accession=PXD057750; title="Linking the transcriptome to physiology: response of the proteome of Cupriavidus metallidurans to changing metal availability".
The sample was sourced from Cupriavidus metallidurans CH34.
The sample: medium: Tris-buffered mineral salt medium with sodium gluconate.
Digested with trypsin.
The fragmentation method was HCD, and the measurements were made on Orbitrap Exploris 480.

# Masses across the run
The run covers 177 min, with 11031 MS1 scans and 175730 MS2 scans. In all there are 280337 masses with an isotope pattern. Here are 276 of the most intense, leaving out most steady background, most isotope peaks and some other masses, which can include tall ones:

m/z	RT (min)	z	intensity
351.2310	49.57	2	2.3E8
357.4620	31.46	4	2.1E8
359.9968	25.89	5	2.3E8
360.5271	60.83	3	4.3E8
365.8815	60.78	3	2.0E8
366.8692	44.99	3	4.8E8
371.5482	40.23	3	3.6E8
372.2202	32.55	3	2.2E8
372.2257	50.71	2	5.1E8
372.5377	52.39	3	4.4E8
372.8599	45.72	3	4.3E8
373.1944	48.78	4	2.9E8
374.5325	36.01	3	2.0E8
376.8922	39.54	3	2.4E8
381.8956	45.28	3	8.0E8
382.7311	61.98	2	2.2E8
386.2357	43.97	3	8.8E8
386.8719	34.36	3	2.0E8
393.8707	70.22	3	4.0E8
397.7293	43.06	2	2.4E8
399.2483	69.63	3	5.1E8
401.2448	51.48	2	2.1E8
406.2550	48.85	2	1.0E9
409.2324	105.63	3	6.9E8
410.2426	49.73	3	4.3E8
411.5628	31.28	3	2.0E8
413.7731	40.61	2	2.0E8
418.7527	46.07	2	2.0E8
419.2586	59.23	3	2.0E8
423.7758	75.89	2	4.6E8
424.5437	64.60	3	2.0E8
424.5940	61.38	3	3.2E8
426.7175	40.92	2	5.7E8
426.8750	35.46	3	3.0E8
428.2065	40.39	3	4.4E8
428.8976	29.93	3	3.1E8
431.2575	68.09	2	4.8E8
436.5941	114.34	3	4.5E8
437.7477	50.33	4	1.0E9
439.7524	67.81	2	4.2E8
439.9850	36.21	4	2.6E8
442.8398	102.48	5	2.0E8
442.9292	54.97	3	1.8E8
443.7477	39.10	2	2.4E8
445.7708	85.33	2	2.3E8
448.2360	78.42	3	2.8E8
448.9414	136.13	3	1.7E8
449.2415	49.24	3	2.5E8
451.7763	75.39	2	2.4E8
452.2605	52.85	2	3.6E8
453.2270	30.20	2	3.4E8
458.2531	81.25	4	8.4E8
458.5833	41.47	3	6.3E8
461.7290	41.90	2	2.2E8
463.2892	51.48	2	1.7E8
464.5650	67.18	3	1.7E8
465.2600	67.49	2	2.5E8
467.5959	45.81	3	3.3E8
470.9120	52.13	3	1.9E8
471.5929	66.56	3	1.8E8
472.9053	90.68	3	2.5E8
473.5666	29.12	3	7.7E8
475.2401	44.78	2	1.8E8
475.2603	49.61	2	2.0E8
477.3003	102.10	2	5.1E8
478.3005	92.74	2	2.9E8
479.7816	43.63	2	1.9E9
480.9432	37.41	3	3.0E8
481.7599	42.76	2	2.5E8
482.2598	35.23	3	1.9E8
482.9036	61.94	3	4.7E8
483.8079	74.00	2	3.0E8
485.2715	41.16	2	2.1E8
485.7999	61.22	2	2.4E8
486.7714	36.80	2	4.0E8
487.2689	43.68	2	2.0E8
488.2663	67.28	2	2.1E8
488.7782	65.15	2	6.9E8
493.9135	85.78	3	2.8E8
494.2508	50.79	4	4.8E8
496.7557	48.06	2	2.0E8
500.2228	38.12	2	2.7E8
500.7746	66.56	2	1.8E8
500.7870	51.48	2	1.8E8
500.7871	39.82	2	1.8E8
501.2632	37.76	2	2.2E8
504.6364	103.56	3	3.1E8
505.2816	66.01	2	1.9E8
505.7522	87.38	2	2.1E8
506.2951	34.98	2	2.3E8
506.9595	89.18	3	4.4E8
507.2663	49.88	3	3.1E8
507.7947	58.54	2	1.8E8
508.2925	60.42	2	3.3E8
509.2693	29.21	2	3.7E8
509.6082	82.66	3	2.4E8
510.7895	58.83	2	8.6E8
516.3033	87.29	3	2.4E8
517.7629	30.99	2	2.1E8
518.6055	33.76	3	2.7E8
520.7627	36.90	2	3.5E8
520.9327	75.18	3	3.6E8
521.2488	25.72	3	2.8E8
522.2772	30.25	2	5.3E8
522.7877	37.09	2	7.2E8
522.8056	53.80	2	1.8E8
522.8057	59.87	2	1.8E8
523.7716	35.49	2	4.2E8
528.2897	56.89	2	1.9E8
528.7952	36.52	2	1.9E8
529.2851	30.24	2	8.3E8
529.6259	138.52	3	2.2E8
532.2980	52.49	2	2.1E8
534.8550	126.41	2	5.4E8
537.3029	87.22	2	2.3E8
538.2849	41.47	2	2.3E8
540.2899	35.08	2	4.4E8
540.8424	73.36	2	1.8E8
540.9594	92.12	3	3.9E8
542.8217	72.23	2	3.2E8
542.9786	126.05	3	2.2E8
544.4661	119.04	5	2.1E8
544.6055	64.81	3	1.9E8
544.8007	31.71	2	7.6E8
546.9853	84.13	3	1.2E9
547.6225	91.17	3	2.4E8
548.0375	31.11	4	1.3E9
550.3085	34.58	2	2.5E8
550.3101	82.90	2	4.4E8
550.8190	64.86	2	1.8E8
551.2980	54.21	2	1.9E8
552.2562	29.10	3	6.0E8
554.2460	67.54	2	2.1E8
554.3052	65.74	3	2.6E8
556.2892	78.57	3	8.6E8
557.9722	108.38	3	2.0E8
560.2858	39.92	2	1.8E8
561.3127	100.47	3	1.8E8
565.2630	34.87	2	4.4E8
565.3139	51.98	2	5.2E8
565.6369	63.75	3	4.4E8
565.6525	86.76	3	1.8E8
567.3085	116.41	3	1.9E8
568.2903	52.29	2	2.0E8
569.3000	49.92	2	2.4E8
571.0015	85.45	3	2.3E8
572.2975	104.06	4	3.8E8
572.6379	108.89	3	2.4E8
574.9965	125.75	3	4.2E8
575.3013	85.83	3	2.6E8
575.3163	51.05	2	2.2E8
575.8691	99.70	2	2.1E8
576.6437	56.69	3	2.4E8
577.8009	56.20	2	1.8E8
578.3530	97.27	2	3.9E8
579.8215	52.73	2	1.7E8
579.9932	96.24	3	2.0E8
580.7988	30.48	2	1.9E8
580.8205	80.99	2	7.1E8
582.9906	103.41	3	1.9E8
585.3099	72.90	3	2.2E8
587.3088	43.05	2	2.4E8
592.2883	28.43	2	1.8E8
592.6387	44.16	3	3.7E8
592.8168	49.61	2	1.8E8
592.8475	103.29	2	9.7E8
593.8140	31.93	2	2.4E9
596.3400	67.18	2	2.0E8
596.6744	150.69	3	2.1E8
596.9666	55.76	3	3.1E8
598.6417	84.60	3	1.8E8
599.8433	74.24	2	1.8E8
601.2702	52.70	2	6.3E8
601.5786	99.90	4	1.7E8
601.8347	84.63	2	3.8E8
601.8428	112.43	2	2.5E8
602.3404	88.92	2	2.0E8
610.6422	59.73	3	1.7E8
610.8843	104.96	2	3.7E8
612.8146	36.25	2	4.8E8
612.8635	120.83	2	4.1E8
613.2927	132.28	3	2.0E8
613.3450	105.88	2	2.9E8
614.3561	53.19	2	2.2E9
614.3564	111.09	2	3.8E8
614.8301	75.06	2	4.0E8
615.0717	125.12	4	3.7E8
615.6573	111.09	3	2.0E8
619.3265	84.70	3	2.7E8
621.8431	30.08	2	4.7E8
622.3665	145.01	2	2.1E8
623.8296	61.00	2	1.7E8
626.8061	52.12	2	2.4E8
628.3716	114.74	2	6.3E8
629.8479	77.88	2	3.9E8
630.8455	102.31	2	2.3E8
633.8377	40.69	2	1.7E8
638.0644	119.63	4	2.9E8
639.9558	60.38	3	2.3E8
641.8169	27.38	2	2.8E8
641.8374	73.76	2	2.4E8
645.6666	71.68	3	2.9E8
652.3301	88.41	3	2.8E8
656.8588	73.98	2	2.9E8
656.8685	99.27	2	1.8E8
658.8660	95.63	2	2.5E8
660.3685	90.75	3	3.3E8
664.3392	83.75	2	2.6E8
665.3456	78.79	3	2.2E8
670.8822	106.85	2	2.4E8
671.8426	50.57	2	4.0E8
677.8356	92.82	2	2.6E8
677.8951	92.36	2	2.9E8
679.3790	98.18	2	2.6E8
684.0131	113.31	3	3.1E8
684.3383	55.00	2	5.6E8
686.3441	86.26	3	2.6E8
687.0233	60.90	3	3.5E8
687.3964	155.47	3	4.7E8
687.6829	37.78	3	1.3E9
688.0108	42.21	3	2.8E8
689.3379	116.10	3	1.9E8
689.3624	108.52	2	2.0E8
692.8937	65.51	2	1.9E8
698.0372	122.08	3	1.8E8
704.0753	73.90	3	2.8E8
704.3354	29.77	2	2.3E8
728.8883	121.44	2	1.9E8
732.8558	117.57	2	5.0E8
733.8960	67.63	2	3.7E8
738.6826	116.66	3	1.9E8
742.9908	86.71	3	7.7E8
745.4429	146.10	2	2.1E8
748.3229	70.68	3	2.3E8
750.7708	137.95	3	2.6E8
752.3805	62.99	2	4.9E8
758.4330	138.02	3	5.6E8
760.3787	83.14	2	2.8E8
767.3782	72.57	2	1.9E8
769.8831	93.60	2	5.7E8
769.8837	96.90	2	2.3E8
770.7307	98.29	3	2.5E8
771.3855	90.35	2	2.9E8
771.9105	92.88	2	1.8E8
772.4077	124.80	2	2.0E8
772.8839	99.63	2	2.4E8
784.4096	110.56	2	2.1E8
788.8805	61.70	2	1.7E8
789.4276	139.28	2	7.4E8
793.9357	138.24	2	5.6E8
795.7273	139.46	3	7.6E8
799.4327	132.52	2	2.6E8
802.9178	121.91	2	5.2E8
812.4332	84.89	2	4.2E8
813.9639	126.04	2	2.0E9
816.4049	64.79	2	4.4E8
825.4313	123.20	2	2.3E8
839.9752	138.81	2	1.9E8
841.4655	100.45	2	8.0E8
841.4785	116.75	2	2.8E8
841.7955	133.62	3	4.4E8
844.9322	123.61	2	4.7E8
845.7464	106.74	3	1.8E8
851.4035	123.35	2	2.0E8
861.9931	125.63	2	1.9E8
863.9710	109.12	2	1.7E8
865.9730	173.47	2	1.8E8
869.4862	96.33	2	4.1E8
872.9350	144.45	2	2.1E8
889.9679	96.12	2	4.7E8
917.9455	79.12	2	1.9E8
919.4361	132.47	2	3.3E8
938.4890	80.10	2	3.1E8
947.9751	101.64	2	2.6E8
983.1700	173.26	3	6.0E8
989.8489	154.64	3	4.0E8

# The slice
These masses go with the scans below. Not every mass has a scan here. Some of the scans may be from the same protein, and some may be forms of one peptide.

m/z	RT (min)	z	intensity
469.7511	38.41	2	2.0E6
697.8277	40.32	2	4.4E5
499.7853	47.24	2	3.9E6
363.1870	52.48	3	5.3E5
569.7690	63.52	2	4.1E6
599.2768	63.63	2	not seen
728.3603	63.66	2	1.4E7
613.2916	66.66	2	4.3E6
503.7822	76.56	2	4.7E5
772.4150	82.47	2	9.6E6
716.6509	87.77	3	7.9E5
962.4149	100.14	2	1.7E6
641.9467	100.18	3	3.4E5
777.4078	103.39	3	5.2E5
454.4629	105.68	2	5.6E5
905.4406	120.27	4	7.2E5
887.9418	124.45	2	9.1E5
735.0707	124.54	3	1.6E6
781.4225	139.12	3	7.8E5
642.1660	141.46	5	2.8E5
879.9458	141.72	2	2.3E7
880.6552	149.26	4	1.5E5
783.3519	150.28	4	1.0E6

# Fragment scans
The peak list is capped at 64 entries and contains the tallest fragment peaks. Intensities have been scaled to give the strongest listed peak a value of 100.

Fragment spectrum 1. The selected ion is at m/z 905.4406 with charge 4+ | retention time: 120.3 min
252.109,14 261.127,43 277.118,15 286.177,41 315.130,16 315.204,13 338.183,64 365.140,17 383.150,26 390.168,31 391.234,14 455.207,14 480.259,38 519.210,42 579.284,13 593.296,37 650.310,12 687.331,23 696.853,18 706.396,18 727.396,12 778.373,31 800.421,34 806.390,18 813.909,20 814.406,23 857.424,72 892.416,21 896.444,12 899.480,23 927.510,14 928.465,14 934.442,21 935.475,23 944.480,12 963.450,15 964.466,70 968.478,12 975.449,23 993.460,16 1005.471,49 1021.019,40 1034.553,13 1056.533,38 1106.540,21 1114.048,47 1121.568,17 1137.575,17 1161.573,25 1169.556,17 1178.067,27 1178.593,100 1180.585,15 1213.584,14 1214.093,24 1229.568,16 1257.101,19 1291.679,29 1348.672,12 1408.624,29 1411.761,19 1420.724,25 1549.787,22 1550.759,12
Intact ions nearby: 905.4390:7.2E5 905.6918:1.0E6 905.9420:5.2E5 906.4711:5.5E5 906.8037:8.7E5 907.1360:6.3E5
Hits:
* HNMPLGQGGTLSAQDALDVSAYFTAQPRPDYAAR [99%]
Source protein: Cytochrome C (Rmet_5347, Q1LCC0)
Peak annotations:
mz,ion
857.424,y15^2
964.466,y17^2
1114.048,b22^2
1021.019,y18^2
480.259,y4
1056.533,y19^2
593.296,b5
778.373,b7
1178.067,y21^2
383.150,b3
1214.093,y22^2 isotope
814.406,y14^2 isotope
975.449,b10-18
892.416,b9
1106.540,b11
813.909,y14^2
1257.101,y23^2
696.853,y12^2
365.140,b3-18
1169.556,y21-17^2
315.130,internal AQD
1229.568,b24-17^2
993.460,b10
1213.584,y22^2
928.465,y8-17
252.109,b2
650.310,b6

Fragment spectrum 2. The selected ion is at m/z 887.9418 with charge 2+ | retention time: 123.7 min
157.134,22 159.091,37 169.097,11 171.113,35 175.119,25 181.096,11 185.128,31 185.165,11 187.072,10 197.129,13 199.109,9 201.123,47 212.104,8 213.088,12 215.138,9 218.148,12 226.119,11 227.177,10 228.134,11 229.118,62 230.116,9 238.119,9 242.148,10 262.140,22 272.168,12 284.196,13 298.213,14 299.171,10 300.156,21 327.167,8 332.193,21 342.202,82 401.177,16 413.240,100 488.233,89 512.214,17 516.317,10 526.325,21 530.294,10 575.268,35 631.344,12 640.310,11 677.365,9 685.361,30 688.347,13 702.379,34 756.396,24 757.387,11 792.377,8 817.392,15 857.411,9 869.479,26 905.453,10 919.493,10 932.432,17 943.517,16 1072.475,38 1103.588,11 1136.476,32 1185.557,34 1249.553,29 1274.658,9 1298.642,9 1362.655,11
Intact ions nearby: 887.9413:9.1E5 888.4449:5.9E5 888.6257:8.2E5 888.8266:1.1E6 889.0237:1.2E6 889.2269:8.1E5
Hits:
* DIIAILGM[+15.9949]DELSPEDK [99%]
Source protein: ATP synthase subunit beta (atpD, Q1LHL0)
Peak annotations:
mz,ion
413.240,b4
488.233,y4
342.202,b3
229.118,b2
201.123,a2
1072.475,y10-64
171.113,internal LG
575.268,y5
1185.557,y11-64
1136.476,y10
185.128,internal IA
1249.553,y11
157.134,internal IA-28
262.140,y2
526.325,b5
932.432,y8
817.392,y7
298.213,internal IIA
284.196,internal ILG
688.347,y6
1362.655,y12
227.177,internal II
1298.642,y12-64

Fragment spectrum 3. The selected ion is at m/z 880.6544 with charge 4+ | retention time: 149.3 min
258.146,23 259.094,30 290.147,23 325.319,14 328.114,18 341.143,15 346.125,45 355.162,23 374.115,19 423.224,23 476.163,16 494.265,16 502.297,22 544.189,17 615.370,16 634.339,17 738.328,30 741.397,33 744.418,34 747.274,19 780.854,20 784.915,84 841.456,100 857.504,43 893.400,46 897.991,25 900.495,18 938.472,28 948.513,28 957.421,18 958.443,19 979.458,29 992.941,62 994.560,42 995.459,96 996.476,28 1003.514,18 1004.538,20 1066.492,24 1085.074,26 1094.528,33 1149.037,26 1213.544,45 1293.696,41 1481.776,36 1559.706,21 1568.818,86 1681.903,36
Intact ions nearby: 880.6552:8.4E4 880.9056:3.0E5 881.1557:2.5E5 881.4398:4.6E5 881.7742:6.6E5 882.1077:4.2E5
Hits:
* GFK[+57.0215]MLVDGEC[+57.0215]DHLPEQAFYMVGSIDEAFEK [35%]
* none of these [65%]
Source protein: ATP synthase subunit beta (atpD, Q1LHL0), if the peptide is right
Peak annotations:
mz,ion
995.459,y9
992.941,b17^2
893.400,b15^2
1213.544,b20^2
1094.528,y10
738.328,y6
1066.492,b18^2
355.162,internal PEQ
423.224,y3
258.146,y2-18
1559.706,b13
957.421,b16^2
634.339,b5
494.265,y4

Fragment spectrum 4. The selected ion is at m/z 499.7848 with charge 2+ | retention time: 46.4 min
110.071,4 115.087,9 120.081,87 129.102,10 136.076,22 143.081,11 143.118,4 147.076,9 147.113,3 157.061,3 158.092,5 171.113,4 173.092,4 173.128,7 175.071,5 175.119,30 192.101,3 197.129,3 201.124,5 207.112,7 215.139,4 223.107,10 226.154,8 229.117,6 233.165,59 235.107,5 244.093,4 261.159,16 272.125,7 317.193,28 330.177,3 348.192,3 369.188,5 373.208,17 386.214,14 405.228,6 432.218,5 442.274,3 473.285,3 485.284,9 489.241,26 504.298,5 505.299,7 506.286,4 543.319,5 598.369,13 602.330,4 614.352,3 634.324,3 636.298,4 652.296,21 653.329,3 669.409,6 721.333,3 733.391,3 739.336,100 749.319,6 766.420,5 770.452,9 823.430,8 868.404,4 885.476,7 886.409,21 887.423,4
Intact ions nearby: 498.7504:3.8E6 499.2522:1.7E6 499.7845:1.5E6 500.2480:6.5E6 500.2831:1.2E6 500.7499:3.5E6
Hits:
* IDTALVPNR [99%]
Source protein: Cytochrome C (Rmet_5347, Q1LCC0)
Peak annotations:
mz,ion
175.119,y1
386.214,y3
598.369,y5
770.452,y7
485.284,y4
885.476,y8
229.117,b2
669.409,y6
369.188,y3-17
158.092,y1-17
201.124,a2
Probably co-isolated: LFSYGDAAR (2+, m/z 500.25): b2 261.159, y3 317.193, b3 348.192, y4 432.218, y5 489.241, y7 739.336, y8 886.409

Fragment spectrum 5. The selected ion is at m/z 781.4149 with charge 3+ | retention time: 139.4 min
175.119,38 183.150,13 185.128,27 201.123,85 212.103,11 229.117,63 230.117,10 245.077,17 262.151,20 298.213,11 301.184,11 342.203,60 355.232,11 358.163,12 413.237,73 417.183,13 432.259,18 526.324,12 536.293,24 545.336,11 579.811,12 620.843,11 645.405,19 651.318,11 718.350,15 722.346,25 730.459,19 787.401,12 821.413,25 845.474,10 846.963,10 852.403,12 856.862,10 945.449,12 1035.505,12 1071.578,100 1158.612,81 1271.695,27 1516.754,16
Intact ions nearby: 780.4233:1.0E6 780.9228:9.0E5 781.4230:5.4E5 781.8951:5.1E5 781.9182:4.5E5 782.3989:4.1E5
Relative to scan 2, this peptide measures about 567.35 Da heavier. Shared peaks include scan 2's b2, b3, b4 and b5.
Hits:
* DIIAILGMDELSPEDK[+57.0215]LAVSR [90%]
Source protein: ATP synthase subunit beta (atpD, Q1LHL0)
Peak annotations:
mz,ion
1071.578,y9
201.123,a2
1158.612,y10
413.237,b4
229.117,b2
342.203,b3
175.119,y1
1271.695,y11
185.128,internal IA
536.293,y9^2
262.151,y2
730.459,y6
432.259,y4
245.077,internal DE
417.183,internal LGMD
579.811,y10^2
526.324,b5
358.163,internal DEL
852.403,y15^2
298.213,internal IIA
355.232,internal AILG
545.336,y5
845.474,y7

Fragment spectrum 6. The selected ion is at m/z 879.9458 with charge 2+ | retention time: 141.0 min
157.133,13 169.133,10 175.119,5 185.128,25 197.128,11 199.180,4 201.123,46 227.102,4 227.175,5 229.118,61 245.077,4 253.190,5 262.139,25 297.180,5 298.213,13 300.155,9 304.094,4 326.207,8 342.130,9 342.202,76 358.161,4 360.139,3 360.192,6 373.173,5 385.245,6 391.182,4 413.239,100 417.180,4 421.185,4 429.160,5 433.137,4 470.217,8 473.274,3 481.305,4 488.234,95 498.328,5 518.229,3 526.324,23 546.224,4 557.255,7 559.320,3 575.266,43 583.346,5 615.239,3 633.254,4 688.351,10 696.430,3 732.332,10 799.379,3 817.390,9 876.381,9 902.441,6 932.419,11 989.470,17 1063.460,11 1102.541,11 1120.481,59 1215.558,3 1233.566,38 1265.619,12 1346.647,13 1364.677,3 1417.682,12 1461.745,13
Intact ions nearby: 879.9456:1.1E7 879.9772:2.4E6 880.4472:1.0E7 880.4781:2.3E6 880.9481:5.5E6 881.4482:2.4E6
Compared with scan 2, the neutral mass is about 15.99 Da lighter. Recurring here: scan 2's b4, b5, y2, y4, y5, y6, y7 and y8. Moved by the same mass: that scan's y10 to 1120.481, y11 to 1233.566, y12 to 1346.647.
Hits:
* DIIAILGMDELSPEDK [99%]
Source protein: ATP synthase subunit beta (atpD, Q1LHL0)
Peak annotations:
mz,ion
413.239,b4
488.234,y4
342.202,b3
229.118,b2
1120.481,y10
201.123,a2
575.266,y5
1233.566,y11
262.139,y2
526.324,b5
1346.647,y12
1417.682,y13
1063.460,y9
932.419,y8
688.351,y6
817.390,y7
342.130,internal PED
557.255,y5-18
385.245,a4
498.328,a5
373.173,y3-18
429.160,internal SPED
227.175,internal II
245.077,internal DE
227.102,internal PE
199.180,internal II-28
417.180,internal LGMD
358.161,internal DEL
391.182,y3
433.137,internal GMDE
304.094,internal GMD
696.430,b7
799.379,y7-18
1215.558,y11-18
Probably co-isolated: AIIPVYLSGLPVDMDR (2+, m/z 879.98): y1 175.119, b2 185.128, b3 298.213, y3 421.185, y6 732.332, y8 902.441, y9 989.470, y11 1265.619, y12 1364.677, y13 1461.745

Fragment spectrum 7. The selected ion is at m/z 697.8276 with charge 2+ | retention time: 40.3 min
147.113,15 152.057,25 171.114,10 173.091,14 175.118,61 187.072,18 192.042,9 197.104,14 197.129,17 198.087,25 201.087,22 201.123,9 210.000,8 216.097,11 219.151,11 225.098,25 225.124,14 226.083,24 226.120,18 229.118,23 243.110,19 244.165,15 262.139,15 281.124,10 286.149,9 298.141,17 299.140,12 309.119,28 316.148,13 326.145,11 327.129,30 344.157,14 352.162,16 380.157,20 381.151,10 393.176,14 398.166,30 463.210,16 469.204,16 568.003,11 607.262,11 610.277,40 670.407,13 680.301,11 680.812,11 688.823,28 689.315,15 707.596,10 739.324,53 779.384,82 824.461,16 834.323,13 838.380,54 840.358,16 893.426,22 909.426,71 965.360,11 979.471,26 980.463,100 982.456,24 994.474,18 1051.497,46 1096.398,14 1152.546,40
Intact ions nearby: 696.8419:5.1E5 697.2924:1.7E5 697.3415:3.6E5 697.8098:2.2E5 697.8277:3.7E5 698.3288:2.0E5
Hits:
* QNTAAAVEFC[+57.0215]QR [99%]
Source protein: 7-carboxy-7-deazaguanine synthase (queE, Q1LN22)
Peak annotations:
mz,ion
980.463,y8
909.426,y7
175.118,y1
838.380,y6
739.324,y5
1051.497,y9
1152.546,y10
610.277,y4
327.129,b3-17
398.166,b4-17
688.823,parent-18^2
198.087,internal NT-18
225.098,b2-18
226.083,b2-17
229.118,internal VE
243.110,b2
463.210,y3
469.204,b5-17
689.315,parent-17^2
173.091,internal TA
344.157,b3
216.097,internal NT
326.145,b3-18
171.114,internal AV
201.123,internal VE-28
286.149,y2-17

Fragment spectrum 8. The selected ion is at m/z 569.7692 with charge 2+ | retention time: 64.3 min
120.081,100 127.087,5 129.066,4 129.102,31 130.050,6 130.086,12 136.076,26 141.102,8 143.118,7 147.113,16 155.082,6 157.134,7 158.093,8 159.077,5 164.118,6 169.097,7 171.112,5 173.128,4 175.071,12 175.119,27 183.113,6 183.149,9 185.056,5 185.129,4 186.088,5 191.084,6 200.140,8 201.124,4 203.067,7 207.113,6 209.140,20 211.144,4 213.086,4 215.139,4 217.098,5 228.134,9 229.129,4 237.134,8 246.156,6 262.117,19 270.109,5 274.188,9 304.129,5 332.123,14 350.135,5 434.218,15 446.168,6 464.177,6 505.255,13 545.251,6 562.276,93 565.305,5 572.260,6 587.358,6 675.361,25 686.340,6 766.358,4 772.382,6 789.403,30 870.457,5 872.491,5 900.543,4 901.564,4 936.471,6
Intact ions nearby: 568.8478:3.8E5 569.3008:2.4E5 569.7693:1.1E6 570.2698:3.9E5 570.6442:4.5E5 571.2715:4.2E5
Hits:
* DSFNIGAGMAR [99%]
Source protein: Cytochrome C (Rmet_5347, Q1LCC0)
Peak annotations:
mz,ion
120.081,F immonium
562.276,y6
789.403,y8
175.119,y1
675.361,y7
262.117,internal FN
434.218,y4
332.123,b3-18
505.255,y5
175.071,a2
228.134,internal NI
200.140,internal NI-28
158.093,y1-17
203.067,b2
143.118,internal IG-28
936.471,y9
772.382,y8-17
246.156,y2
446.168,b4-18
464.177,b4
545.251,y6-17
350.135,b3
186.088,internal GAG
171.112,internal IG
185.056,b2-18
129.066,internal GA
229.129,y2-17

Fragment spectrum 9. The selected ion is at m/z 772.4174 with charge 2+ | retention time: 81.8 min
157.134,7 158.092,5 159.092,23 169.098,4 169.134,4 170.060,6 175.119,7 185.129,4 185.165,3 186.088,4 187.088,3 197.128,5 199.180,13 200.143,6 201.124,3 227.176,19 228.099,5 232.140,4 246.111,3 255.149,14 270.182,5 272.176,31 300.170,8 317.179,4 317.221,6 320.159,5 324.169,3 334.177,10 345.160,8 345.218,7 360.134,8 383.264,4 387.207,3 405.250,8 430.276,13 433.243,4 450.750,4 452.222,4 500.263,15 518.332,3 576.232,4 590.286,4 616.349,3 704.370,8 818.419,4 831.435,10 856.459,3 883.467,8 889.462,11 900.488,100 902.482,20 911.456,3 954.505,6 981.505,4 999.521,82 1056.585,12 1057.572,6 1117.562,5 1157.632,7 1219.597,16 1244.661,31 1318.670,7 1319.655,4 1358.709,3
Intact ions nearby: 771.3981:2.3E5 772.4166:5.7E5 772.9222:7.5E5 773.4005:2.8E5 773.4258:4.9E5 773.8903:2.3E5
Hits:
* WLSTGVPVGTNVTGR [99%]
Source protein: Cytochrome C (Rmet_5347, Q1LCC0)
Peak annotations:
mz,ion
900.488,y9
272.176,a2
1244.661,y13
159.092,W immonium
1056.585,y11
300.170,b2
883.467,y9-17
704.370,y7
1157.632,y12
175.119,y1
228.099,internal STG-18
158.092,y1-17
450.750,y9^2
232.140,y2
246.111,internal STG
387.207,b3

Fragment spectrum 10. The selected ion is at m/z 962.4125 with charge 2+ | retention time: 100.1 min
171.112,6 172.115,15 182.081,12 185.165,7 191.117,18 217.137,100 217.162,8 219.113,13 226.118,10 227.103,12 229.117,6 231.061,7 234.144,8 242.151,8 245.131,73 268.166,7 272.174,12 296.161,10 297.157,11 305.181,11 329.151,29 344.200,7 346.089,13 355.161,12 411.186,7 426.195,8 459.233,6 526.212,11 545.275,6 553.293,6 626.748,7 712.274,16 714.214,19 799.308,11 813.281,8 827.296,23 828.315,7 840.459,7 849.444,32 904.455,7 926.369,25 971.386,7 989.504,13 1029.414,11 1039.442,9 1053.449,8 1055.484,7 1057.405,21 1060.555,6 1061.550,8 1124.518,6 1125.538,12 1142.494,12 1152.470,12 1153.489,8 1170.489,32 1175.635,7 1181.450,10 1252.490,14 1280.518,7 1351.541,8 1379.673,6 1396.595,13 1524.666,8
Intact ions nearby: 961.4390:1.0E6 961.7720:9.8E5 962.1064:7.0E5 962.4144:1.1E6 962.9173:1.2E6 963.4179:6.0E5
Hits:
* MLVDGEC[+57.0215]DHLPEQAFY [99%]
Source protein: ATP synthase subunit beta (atpD, Q1LHL0)
Peak annotations:
mz,ion
217.137,a2
245.131,b2
1170.489,b10
329.151,y2
1057.405,b9
1396.595,b12
1152.470,b10-18
355.161,internal PEQ
182.081,y1
1142.494,a10
1029.414,a9
526.212,internal C[+57.0215]DHL
1524.666,b13
426.195,internal PEQA
344.200,b3
459.233,b4

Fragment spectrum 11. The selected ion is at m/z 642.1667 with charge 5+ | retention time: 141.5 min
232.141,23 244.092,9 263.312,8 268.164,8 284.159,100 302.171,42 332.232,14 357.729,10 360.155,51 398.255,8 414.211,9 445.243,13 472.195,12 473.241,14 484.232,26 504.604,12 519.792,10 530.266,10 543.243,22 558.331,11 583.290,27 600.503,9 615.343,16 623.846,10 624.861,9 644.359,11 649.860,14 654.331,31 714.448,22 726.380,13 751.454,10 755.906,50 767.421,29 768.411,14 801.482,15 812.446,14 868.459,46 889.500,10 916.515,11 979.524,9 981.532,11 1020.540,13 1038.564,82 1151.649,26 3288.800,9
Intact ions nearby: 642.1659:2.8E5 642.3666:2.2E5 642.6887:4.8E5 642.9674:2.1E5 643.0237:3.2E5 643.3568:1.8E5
Hits: unassigned

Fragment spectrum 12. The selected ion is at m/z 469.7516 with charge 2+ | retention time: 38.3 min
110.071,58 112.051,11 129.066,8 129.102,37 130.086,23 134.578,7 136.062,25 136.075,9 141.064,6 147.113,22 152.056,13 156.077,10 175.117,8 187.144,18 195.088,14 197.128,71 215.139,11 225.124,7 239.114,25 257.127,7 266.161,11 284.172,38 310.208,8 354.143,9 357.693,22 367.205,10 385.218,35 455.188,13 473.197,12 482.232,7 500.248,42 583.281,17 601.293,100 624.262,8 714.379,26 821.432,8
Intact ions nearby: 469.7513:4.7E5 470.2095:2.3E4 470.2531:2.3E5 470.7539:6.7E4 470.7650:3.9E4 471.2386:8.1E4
Hits:
* [-17.0265]-QLLTDTHK [99%]
Source protein: Cytochrome C (Rmet_5347, Q1LCC0)
Peak annotations:
mz,ion
601.293,y5
197.128,a2
110.071,H immonium
500.248,y4
284.172,y2
129.102,y1-18
385.218,y3
714.379,y6
239.114,internal TH
130.086,y1-17
357.693,y6^2
147.113,y1
187.144,internal LT-28
583.281,y5-18
455.188,internal TDTH
215.139,internal LT
266.161,y2-18
367.205,y3-18
354.143,internal DTH
225.124,b2
482.232,y4-18

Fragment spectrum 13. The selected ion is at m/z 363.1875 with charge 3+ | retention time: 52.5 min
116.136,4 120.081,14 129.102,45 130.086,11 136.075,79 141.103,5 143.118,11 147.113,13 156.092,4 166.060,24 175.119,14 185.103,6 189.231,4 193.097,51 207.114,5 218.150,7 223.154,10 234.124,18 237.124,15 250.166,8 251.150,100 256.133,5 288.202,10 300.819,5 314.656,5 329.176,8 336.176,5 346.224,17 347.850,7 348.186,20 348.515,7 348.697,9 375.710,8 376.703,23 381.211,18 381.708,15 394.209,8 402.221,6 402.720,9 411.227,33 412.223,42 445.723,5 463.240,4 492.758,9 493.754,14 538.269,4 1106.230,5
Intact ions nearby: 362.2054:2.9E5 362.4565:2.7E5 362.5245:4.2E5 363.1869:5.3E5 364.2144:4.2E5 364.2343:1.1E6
Hits: none found

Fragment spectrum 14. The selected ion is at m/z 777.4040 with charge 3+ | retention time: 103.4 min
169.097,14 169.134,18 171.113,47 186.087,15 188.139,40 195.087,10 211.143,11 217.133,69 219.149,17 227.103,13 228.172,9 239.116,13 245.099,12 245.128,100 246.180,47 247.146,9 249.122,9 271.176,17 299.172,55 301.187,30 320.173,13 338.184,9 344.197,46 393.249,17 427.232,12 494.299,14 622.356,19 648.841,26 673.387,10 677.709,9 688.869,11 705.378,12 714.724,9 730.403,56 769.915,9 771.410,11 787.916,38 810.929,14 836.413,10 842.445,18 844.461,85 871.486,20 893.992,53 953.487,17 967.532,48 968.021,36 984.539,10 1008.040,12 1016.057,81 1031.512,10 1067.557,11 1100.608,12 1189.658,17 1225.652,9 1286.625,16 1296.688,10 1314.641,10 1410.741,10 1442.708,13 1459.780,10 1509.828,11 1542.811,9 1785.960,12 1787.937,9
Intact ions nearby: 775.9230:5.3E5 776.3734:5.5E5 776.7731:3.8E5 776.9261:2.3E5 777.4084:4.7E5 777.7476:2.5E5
Hits: unknown
Several fragments fit a peptide of similar m/z: LGQPFVIDNRPGATGAIGATFVK (3+, m/z 777.09): b2 171.113, y2 246.180, b3 299.172, y3 393.249, y4 494.299, y6 622.356, y13 1189.658

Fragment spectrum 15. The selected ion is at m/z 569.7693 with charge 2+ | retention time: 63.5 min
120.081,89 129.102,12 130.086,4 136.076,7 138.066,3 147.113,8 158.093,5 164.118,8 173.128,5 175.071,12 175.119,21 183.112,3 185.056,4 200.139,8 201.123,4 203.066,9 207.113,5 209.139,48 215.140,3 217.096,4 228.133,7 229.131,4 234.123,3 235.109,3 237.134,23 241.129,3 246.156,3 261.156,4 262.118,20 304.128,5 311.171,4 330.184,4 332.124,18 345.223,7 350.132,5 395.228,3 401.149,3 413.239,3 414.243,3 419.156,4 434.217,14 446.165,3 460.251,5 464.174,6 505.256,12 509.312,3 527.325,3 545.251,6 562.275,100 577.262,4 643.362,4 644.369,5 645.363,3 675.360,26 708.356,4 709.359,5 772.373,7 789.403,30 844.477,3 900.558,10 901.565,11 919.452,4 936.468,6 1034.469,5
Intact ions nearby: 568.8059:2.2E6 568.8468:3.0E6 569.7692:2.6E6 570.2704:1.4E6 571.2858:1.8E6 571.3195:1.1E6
Same precursor as scan 8. The peaks in common include that scan's y1, y2, y4, y5, y6, y7, y8 and y9.
Hits:
* DSFNIGAGMAR [99%]
Source protein: Cytochrome C (Rmet_5347, Q1LCC0)
Peak annotations:
mz,ion
562.275,y6
120.081,F immonium
789.403,y8
675.360,y7
175.119,y1
262.118,internal FN
332.124,b3-18
434.217,y4
505.256,y5
175.071,a2
203.066,b2
200.139,internal NI-28
772.373,y8-17
228.133,internal NI
464.174,b4
936.468,y9
545.251,y6-17
207.113,internal SF-28
158.093,y1-17
350.132,b3
229.131,y2-17
217.096,internal SF-18
185.056,b2-18
919.452,y9-17
577.262,b5
235.109,internal SF
234.123,internal FN-28
446.165,b4-18
246.156,y2

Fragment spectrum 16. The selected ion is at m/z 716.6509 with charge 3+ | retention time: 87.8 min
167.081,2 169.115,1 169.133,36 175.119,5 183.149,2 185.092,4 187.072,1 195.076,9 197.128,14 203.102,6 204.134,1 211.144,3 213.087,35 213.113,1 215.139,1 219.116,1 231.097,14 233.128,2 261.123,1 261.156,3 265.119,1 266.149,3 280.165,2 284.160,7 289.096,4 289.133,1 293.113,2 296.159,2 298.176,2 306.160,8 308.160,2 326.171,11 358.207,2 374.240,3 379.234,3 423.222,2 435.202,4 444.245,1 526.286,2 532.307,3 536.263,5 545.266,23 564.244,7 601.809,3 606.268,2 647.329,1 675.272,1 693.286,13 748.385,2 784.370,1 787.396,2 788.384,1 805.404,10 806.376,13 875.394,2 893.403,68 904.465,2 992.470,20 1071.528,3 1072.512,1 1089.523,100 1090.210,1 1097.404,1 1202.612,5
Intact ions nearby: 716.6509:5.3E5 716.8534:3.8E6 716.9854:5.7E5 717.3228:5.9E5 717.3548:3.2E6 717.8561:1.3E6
Hits:
* AVC[+57.0215]QFC[+57.0215]DTDFVGTDGTLGGK [90%]
Source protein: 7-carboxy-7-deazaguanine synthase (queE, Q1LN22)
Peak annotations:
mz,ion
805.404,y9
261.156,y3
532.307,y6
374.240,y4
787.396,y9-18
606.268,b5
904.465,y10
748.385,y8
1097.404,b9
647.329,y7
788.384,y9-17
204.134,y2
Probably co-isolated: ETLPVSLEEEMR (2+, m/z 716.85): y1 175.119, b2 231.097, y2 306.160, y3 435.202, y4 564.244, y5 693.286, y7 893.403, y8 992.470, y9 1089.523, y10 1202.612

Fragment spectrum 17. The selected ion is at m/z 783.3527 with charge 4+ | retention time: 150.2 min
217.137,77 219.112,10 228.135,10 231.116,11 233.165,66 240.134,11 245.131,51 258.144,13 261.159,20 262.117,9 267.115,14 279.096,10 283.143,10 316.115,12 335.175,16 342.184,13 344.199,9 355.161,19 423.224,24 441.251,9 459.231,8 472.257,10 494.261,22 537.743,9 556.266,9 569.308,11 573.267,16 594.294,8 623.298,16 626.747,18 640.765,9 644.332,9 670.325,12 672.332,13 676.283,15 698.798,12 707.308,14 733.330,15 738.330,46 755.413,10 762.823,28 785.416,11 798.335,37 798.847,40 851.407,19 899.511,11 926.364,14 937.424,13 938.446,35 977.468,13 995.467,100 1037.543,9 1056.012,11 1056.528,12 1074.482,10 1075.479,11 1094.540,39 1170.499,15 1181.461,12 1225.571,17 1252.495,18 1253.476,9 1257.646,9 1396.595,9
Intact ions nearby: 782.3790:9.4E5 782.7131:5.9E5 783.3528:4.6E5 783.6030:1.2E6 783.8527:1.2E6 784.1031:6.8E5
Compared with scan 10, this peptide measures about 1206.57 Da heavier. The peaks in common include that scan's b2, b3, b4, b10 and b12.
Hits:
* MLVDGEC[+57.0215]DHLPEQAFYMVGSIDEAFEK [99%]
Source protein: ATP synthase subunit beta (atpD, Q1LHL0)
Peak annotations:
mz,ion
995.467,y9
217.137,a2
245.131,b2
738.330,y6
1094.540,y10
798.335,b14^2
938.446,y8
762.823,b13^2
423.224,y3
494.261,y4
851.407,y7
355.161,internal PEQ
1225.571,y11
623.298,y5
573.267,internal PEQAF
1170.499,b10
258.144,y2-18
977.468,y9-18
698.798,b12^2
316.115,internal DEA
231.116,internal MV
219.112,internal AF
1396.595,b12
344.199,b3
459.231,b4

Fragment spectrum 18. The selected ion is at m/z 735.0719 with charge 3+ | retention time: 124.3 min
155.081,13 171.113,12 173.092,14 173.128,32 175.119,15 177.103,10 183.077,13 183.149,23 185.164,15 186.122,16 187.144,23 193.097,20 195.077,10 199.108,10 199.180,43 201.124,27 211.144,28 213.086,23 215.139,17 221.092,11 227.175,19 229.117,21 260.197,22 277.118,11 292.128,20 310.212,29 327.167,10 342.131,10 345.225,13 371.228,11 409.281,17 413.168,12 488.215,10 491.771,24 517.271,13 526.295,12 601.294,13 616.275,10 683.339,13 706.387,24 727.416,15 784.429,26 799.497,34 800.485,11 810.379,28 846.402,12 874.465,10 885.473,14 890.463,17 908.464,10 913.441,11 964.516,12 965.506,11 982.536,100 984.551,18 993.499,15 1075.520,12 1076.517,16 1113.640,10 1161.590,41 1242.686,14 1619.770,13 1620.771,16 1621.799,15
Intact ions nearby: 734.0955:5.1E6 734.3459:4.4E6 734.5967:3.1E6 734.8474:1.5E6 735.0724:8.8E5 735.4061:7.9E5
Hits:
* TVPLVVPDEASIPTGPIGDAVR [90%]
Source protein: Cytochrome C (Rmet_5347, Q1LCC0)
Peak annotations:
mz,ion
982.536,y10
173.128,a2
310.212,internal VPL
201.124,b2
784.429,y8
491.771,y10^2
409.281,internal VPLV
175.119,y1
727.416,y7
885.473,y9
345.225,y3
517.271,y5
964.516,y10-18
413.168,internal PDEA
965.506,y10-17
342.131,internal PDE

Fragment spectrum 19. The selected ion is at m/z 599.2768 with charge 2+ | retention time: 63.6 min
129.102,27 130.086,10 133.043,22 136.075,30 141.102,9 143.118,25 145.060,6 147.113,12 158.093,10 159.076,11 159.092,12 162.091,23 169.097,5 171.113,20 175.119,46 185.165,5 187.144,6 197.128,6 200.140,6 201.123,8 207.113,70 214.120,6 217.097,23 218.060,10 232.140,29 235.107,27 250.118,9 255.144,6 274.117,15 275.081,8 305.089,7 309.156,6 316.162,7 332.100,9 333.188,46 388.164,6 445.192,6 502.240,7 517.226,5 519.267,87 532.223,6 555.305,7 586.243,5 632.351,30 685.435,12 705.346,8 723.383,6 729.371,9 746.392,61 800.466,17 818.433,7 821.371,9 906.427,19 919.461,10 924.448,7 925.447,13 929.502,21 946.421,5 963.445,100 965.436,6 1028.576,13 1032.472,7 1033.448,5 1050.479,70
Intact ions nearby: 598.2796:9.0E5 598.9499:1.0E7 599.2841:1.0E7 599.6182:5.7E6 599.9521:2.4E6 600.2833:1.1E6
Hits:
* FSGC[+57.0215]NLWTGR [99%]
Source protein: 7-carboxy-7-deazaguanine synthase (queE, Q1LN22)
Peak annotations:
mz,ion
963.445,y8
519.267,y4
207.113,a2
1050.479,y9
746.392,y6
333.188,y3
175.119,y1
632.351,y5
232.140,y2
235.107,b2
217.097,b2-18
133.043,C(cam) immonium
906.427,y7
274.117,b3-18
159.092,W immonium
159.076,internal TG
218.060,internal GC[+57.0215]
158.093,y1-17
729.371,y6-17
332.100,internal GC[+57.0215]N
275.081,internal C[+57.0215]N
305.089,internal SGC[+57.0215]
1032.472,y9-18
316.162,y3-17
502.240,y4-17
388.164,internal C[+57.0215]NL
145.060,internal SG
1033.448,y9-17
946.421,y8-17
517.226,y9-17^2

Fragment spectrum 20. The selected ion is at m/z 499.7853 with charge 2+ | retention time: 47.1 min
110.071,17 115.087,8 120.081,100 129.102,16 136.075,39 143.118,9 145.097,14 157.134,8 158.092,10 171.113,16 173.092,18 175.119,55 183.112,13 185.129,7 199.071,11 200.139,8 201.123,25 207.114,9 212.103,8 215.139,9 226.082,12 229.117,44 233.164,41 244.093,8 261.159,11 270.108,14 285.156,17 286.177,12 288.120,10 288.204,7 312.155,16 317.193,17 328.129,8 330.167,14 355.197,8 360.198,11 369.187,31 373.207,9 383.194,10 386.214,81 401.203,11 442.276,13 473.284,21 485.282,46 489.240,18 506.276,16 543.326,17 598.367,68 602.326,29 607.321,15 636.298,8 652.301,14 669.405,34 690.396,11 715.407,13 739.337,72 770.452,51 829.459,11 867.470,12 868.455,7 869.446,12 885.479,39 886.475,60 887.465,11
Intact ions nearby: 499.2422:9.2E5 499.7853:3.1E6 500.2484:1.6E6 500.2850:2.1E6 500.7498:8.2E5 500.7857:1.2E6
The same precursor as scan 4. Recurring here: scan 4's b2, y1, y3, y4, y5, y6, y7 and y8.
Hits:
* IDTALVPNR [99%]
Source protein: Cytochrome C (Rmet_5347, Q1LCC0)
Peak annotations:
mz,ion
386.214,y3
598.367,y5
175.119,y1
770.452,y7
485.282,y4
229.117,b2
885.479,y8
669.405,y6
369.187,y3-17
201.123,a2
312.155,b3-18
330.167,b3
270.108,internal DTA-18
286.177,internal TAL
867.470,y8-18
401.203,b4
383.194,b4-18
288.120,internal DTA
158.092,y1-17
373.207,a4
868.455,y8-17
Probably co-isolated: LFSYGDAAR (2+, m/z 500.25): b2 261.159, y3 317.193, y5 489.240, y6 652.301, y7 739.337

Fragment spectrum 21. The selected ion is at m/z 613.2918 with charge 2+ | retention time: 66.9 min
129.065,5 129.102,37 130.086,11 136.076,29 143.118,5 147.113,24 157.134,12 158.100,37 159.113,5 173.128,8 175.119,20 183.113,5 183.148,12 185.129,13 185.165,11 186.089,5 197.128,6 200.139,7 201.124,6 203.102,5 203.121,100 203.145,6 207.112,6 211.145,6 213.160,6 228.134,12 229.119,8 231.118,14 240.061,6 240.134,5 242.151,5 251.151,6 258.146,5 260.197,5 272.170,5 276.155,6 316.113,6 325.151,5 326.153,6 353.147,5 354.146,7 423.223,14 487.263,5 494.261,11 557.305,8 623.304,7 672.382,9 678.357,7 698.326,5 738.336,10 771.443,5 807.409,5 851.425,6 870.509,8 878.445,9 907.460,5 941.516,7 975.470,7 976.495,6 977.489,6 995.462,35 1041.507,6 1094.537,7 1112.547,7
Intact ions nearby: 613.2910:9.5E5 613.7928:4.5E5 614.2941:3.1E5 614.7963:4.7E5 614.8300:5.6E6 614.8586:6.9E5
Relative to scan 17, the neutral mass is about 1904.81 Da lighter. Shared peaks include scan 17's y3, y4, y5, y6, y9 and y10.
Hits:
* MVGSIDEAFEK [99%]
Source protein: ATP synthase subunit beta (atpD, Q1LHL0)
Peak annotations:
mz,ion
203.121,a2
129.102,y1-18
995.462,y9
147.113,y1
423.223,y3
231.118,b2
130.086,y1-17
494.261,y4
738.336,y6
1094.537,y10
623.304,y5
276.155,y2
316.113,internal DEA
258.146,y2-18

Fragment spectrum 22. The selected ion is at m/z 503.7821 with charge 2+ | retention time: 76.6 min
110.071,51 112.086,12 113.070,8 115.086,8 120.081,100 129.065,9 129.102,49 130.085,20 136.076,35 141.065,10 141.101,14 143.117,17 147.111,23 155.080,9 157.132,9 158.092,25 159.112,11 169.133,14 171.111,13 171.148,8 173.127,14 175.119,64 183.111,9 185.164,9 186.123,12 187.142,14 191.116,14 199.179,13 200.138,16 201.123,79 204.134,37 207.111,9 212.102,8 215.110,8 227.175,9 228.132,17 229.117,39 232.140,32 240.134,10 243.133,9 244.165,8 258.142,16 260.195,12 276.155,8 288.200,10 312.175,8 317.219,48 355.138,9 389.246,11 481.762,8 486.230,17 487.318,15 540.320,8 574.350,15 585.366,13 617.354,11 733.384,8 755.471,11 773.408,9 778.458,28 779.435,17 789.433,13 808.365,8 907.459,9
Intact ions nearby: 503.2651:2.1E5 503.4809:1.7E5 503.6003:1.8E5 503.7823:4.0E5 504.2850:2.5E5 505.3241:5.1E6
Hits: unidentified

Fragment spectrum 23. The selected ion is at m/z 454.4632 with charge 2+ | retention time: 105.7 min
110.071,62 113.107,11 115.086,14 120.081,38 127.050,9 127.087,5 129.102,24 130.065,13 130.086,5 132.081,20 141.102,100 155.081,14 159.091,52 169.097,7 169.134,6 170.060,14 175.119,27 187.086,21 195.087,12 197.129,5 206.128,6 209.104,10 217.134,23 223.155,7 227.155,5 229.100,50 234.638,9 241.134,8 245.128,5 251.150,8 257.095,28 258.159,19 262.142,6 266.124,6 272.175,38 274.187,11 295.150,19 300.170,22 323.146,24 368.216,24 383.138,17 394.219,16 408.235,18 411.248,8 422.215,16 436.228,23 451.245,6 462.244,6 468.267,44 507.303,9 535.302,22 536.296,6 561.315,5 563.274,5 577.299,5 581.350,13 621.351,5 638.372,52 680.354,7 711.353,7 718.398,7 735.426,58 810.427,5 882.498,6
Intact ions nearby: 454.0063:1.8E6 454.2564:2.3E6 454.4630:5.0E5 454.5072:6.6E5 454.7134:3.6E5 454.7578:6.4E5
Hits: unidentified
Several fragments fit a peptide of similar m/z: LWVGGAHLPFPGIGHVR (4+, m/z 454.01): y1 175.119, y2 274.187, b2 300.170, y3 411.248, y4 468.267, y5 581.350, y6 638.372, y7 735.426, y8 882.498

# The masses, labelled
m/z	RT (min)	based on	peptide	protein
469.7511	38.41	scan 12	[-17.0265]-QLLTDTHK	Cytochrome C (Q1LCC0)
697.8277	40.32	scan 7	QNTAAAVEFC[+57.0215]QR	queE
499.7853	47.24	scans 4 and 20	IDTALVPNR	Cytochrome C (Q1LCC0)
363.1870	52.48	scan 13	no label	-
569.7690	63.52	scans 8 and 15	DSFNIGAGMAR	Cytochrome C (Q1LCC0)
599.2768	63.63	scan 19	FSGC[+57.0215]NLWTGR	queE
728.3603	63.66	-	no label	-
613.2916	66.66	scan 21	MVGSIDEAFEK	atpD
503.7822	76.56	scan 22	no label	-
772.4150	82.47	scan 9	WLSTGVPVGTNVTGR	Cytochrome C (Q1LCC0)
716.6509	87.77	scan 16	AVC[+57.0215]QFC[+57.0215]DTDFVGTDGTLGGK	queE
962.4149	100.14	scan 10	MLVDGEC[+57.0215]DHLPEQAFY	atpD
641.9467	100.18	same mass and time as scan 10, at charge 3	MLVDGEC[+57.0215]DHLPEQAFY	atpD
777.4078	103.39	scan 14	no label	-
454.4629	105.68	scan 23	no label	-
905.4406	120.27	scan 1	HNMPLGQGGTLSAQDALDVSAYFTAQPRPDYAAR	Cytochrome C (Q1LCC0)
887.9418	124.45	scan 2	DIIAILGM[+15.9949]DELSPEDK	atpD
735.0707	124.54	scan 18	TVPLVVPDEASIPTGPIGDAVR	Cytochrome C (Q1LCC0)
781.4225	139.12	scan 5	DIIAILGMDELSPEDK[+57.0215]LAVSR	atpD
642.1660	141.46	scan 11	no label	-
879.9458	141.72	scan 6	DIIAILGMDELSPEDK	atpD
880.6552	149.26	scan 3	GFK[+57.0215]MLVDGEC[+57.0215]DHLPEQAFYMVGSIDEAFEK (only a guess)	atpD, if the peptide is right
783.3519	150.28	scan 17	MLVDGEC[+57.0215]DHLPEQAFYMVGSIDEAFEK	atpD

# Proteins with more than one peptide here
- Scans 1, 4, 8, 9, 12, 15, 18 and 20: 6 peptides of Cytochrome C (Rmet_5347, Q1LCC0). These scans cover residues 27-48, 52-59, 140-154, 159-167, 205-215 and 225-258 of its 272 residues.
- Scans 2, 5, 6, 10, 17 and 21: 5 peptides of ATP synthase subunit beta (atpD, Q1LHL0). These scans cover residues 379-399 and 436-462 of its 467 residues. Scan 3 may belong here too.
- Scans 7, 16 and 19: 3 peptides of 7-carboxy-7-deazaguanine synthase (queE, Q1LN22). These scans cover residues 28-37, 44-63 and 183-194 of its 211 residues.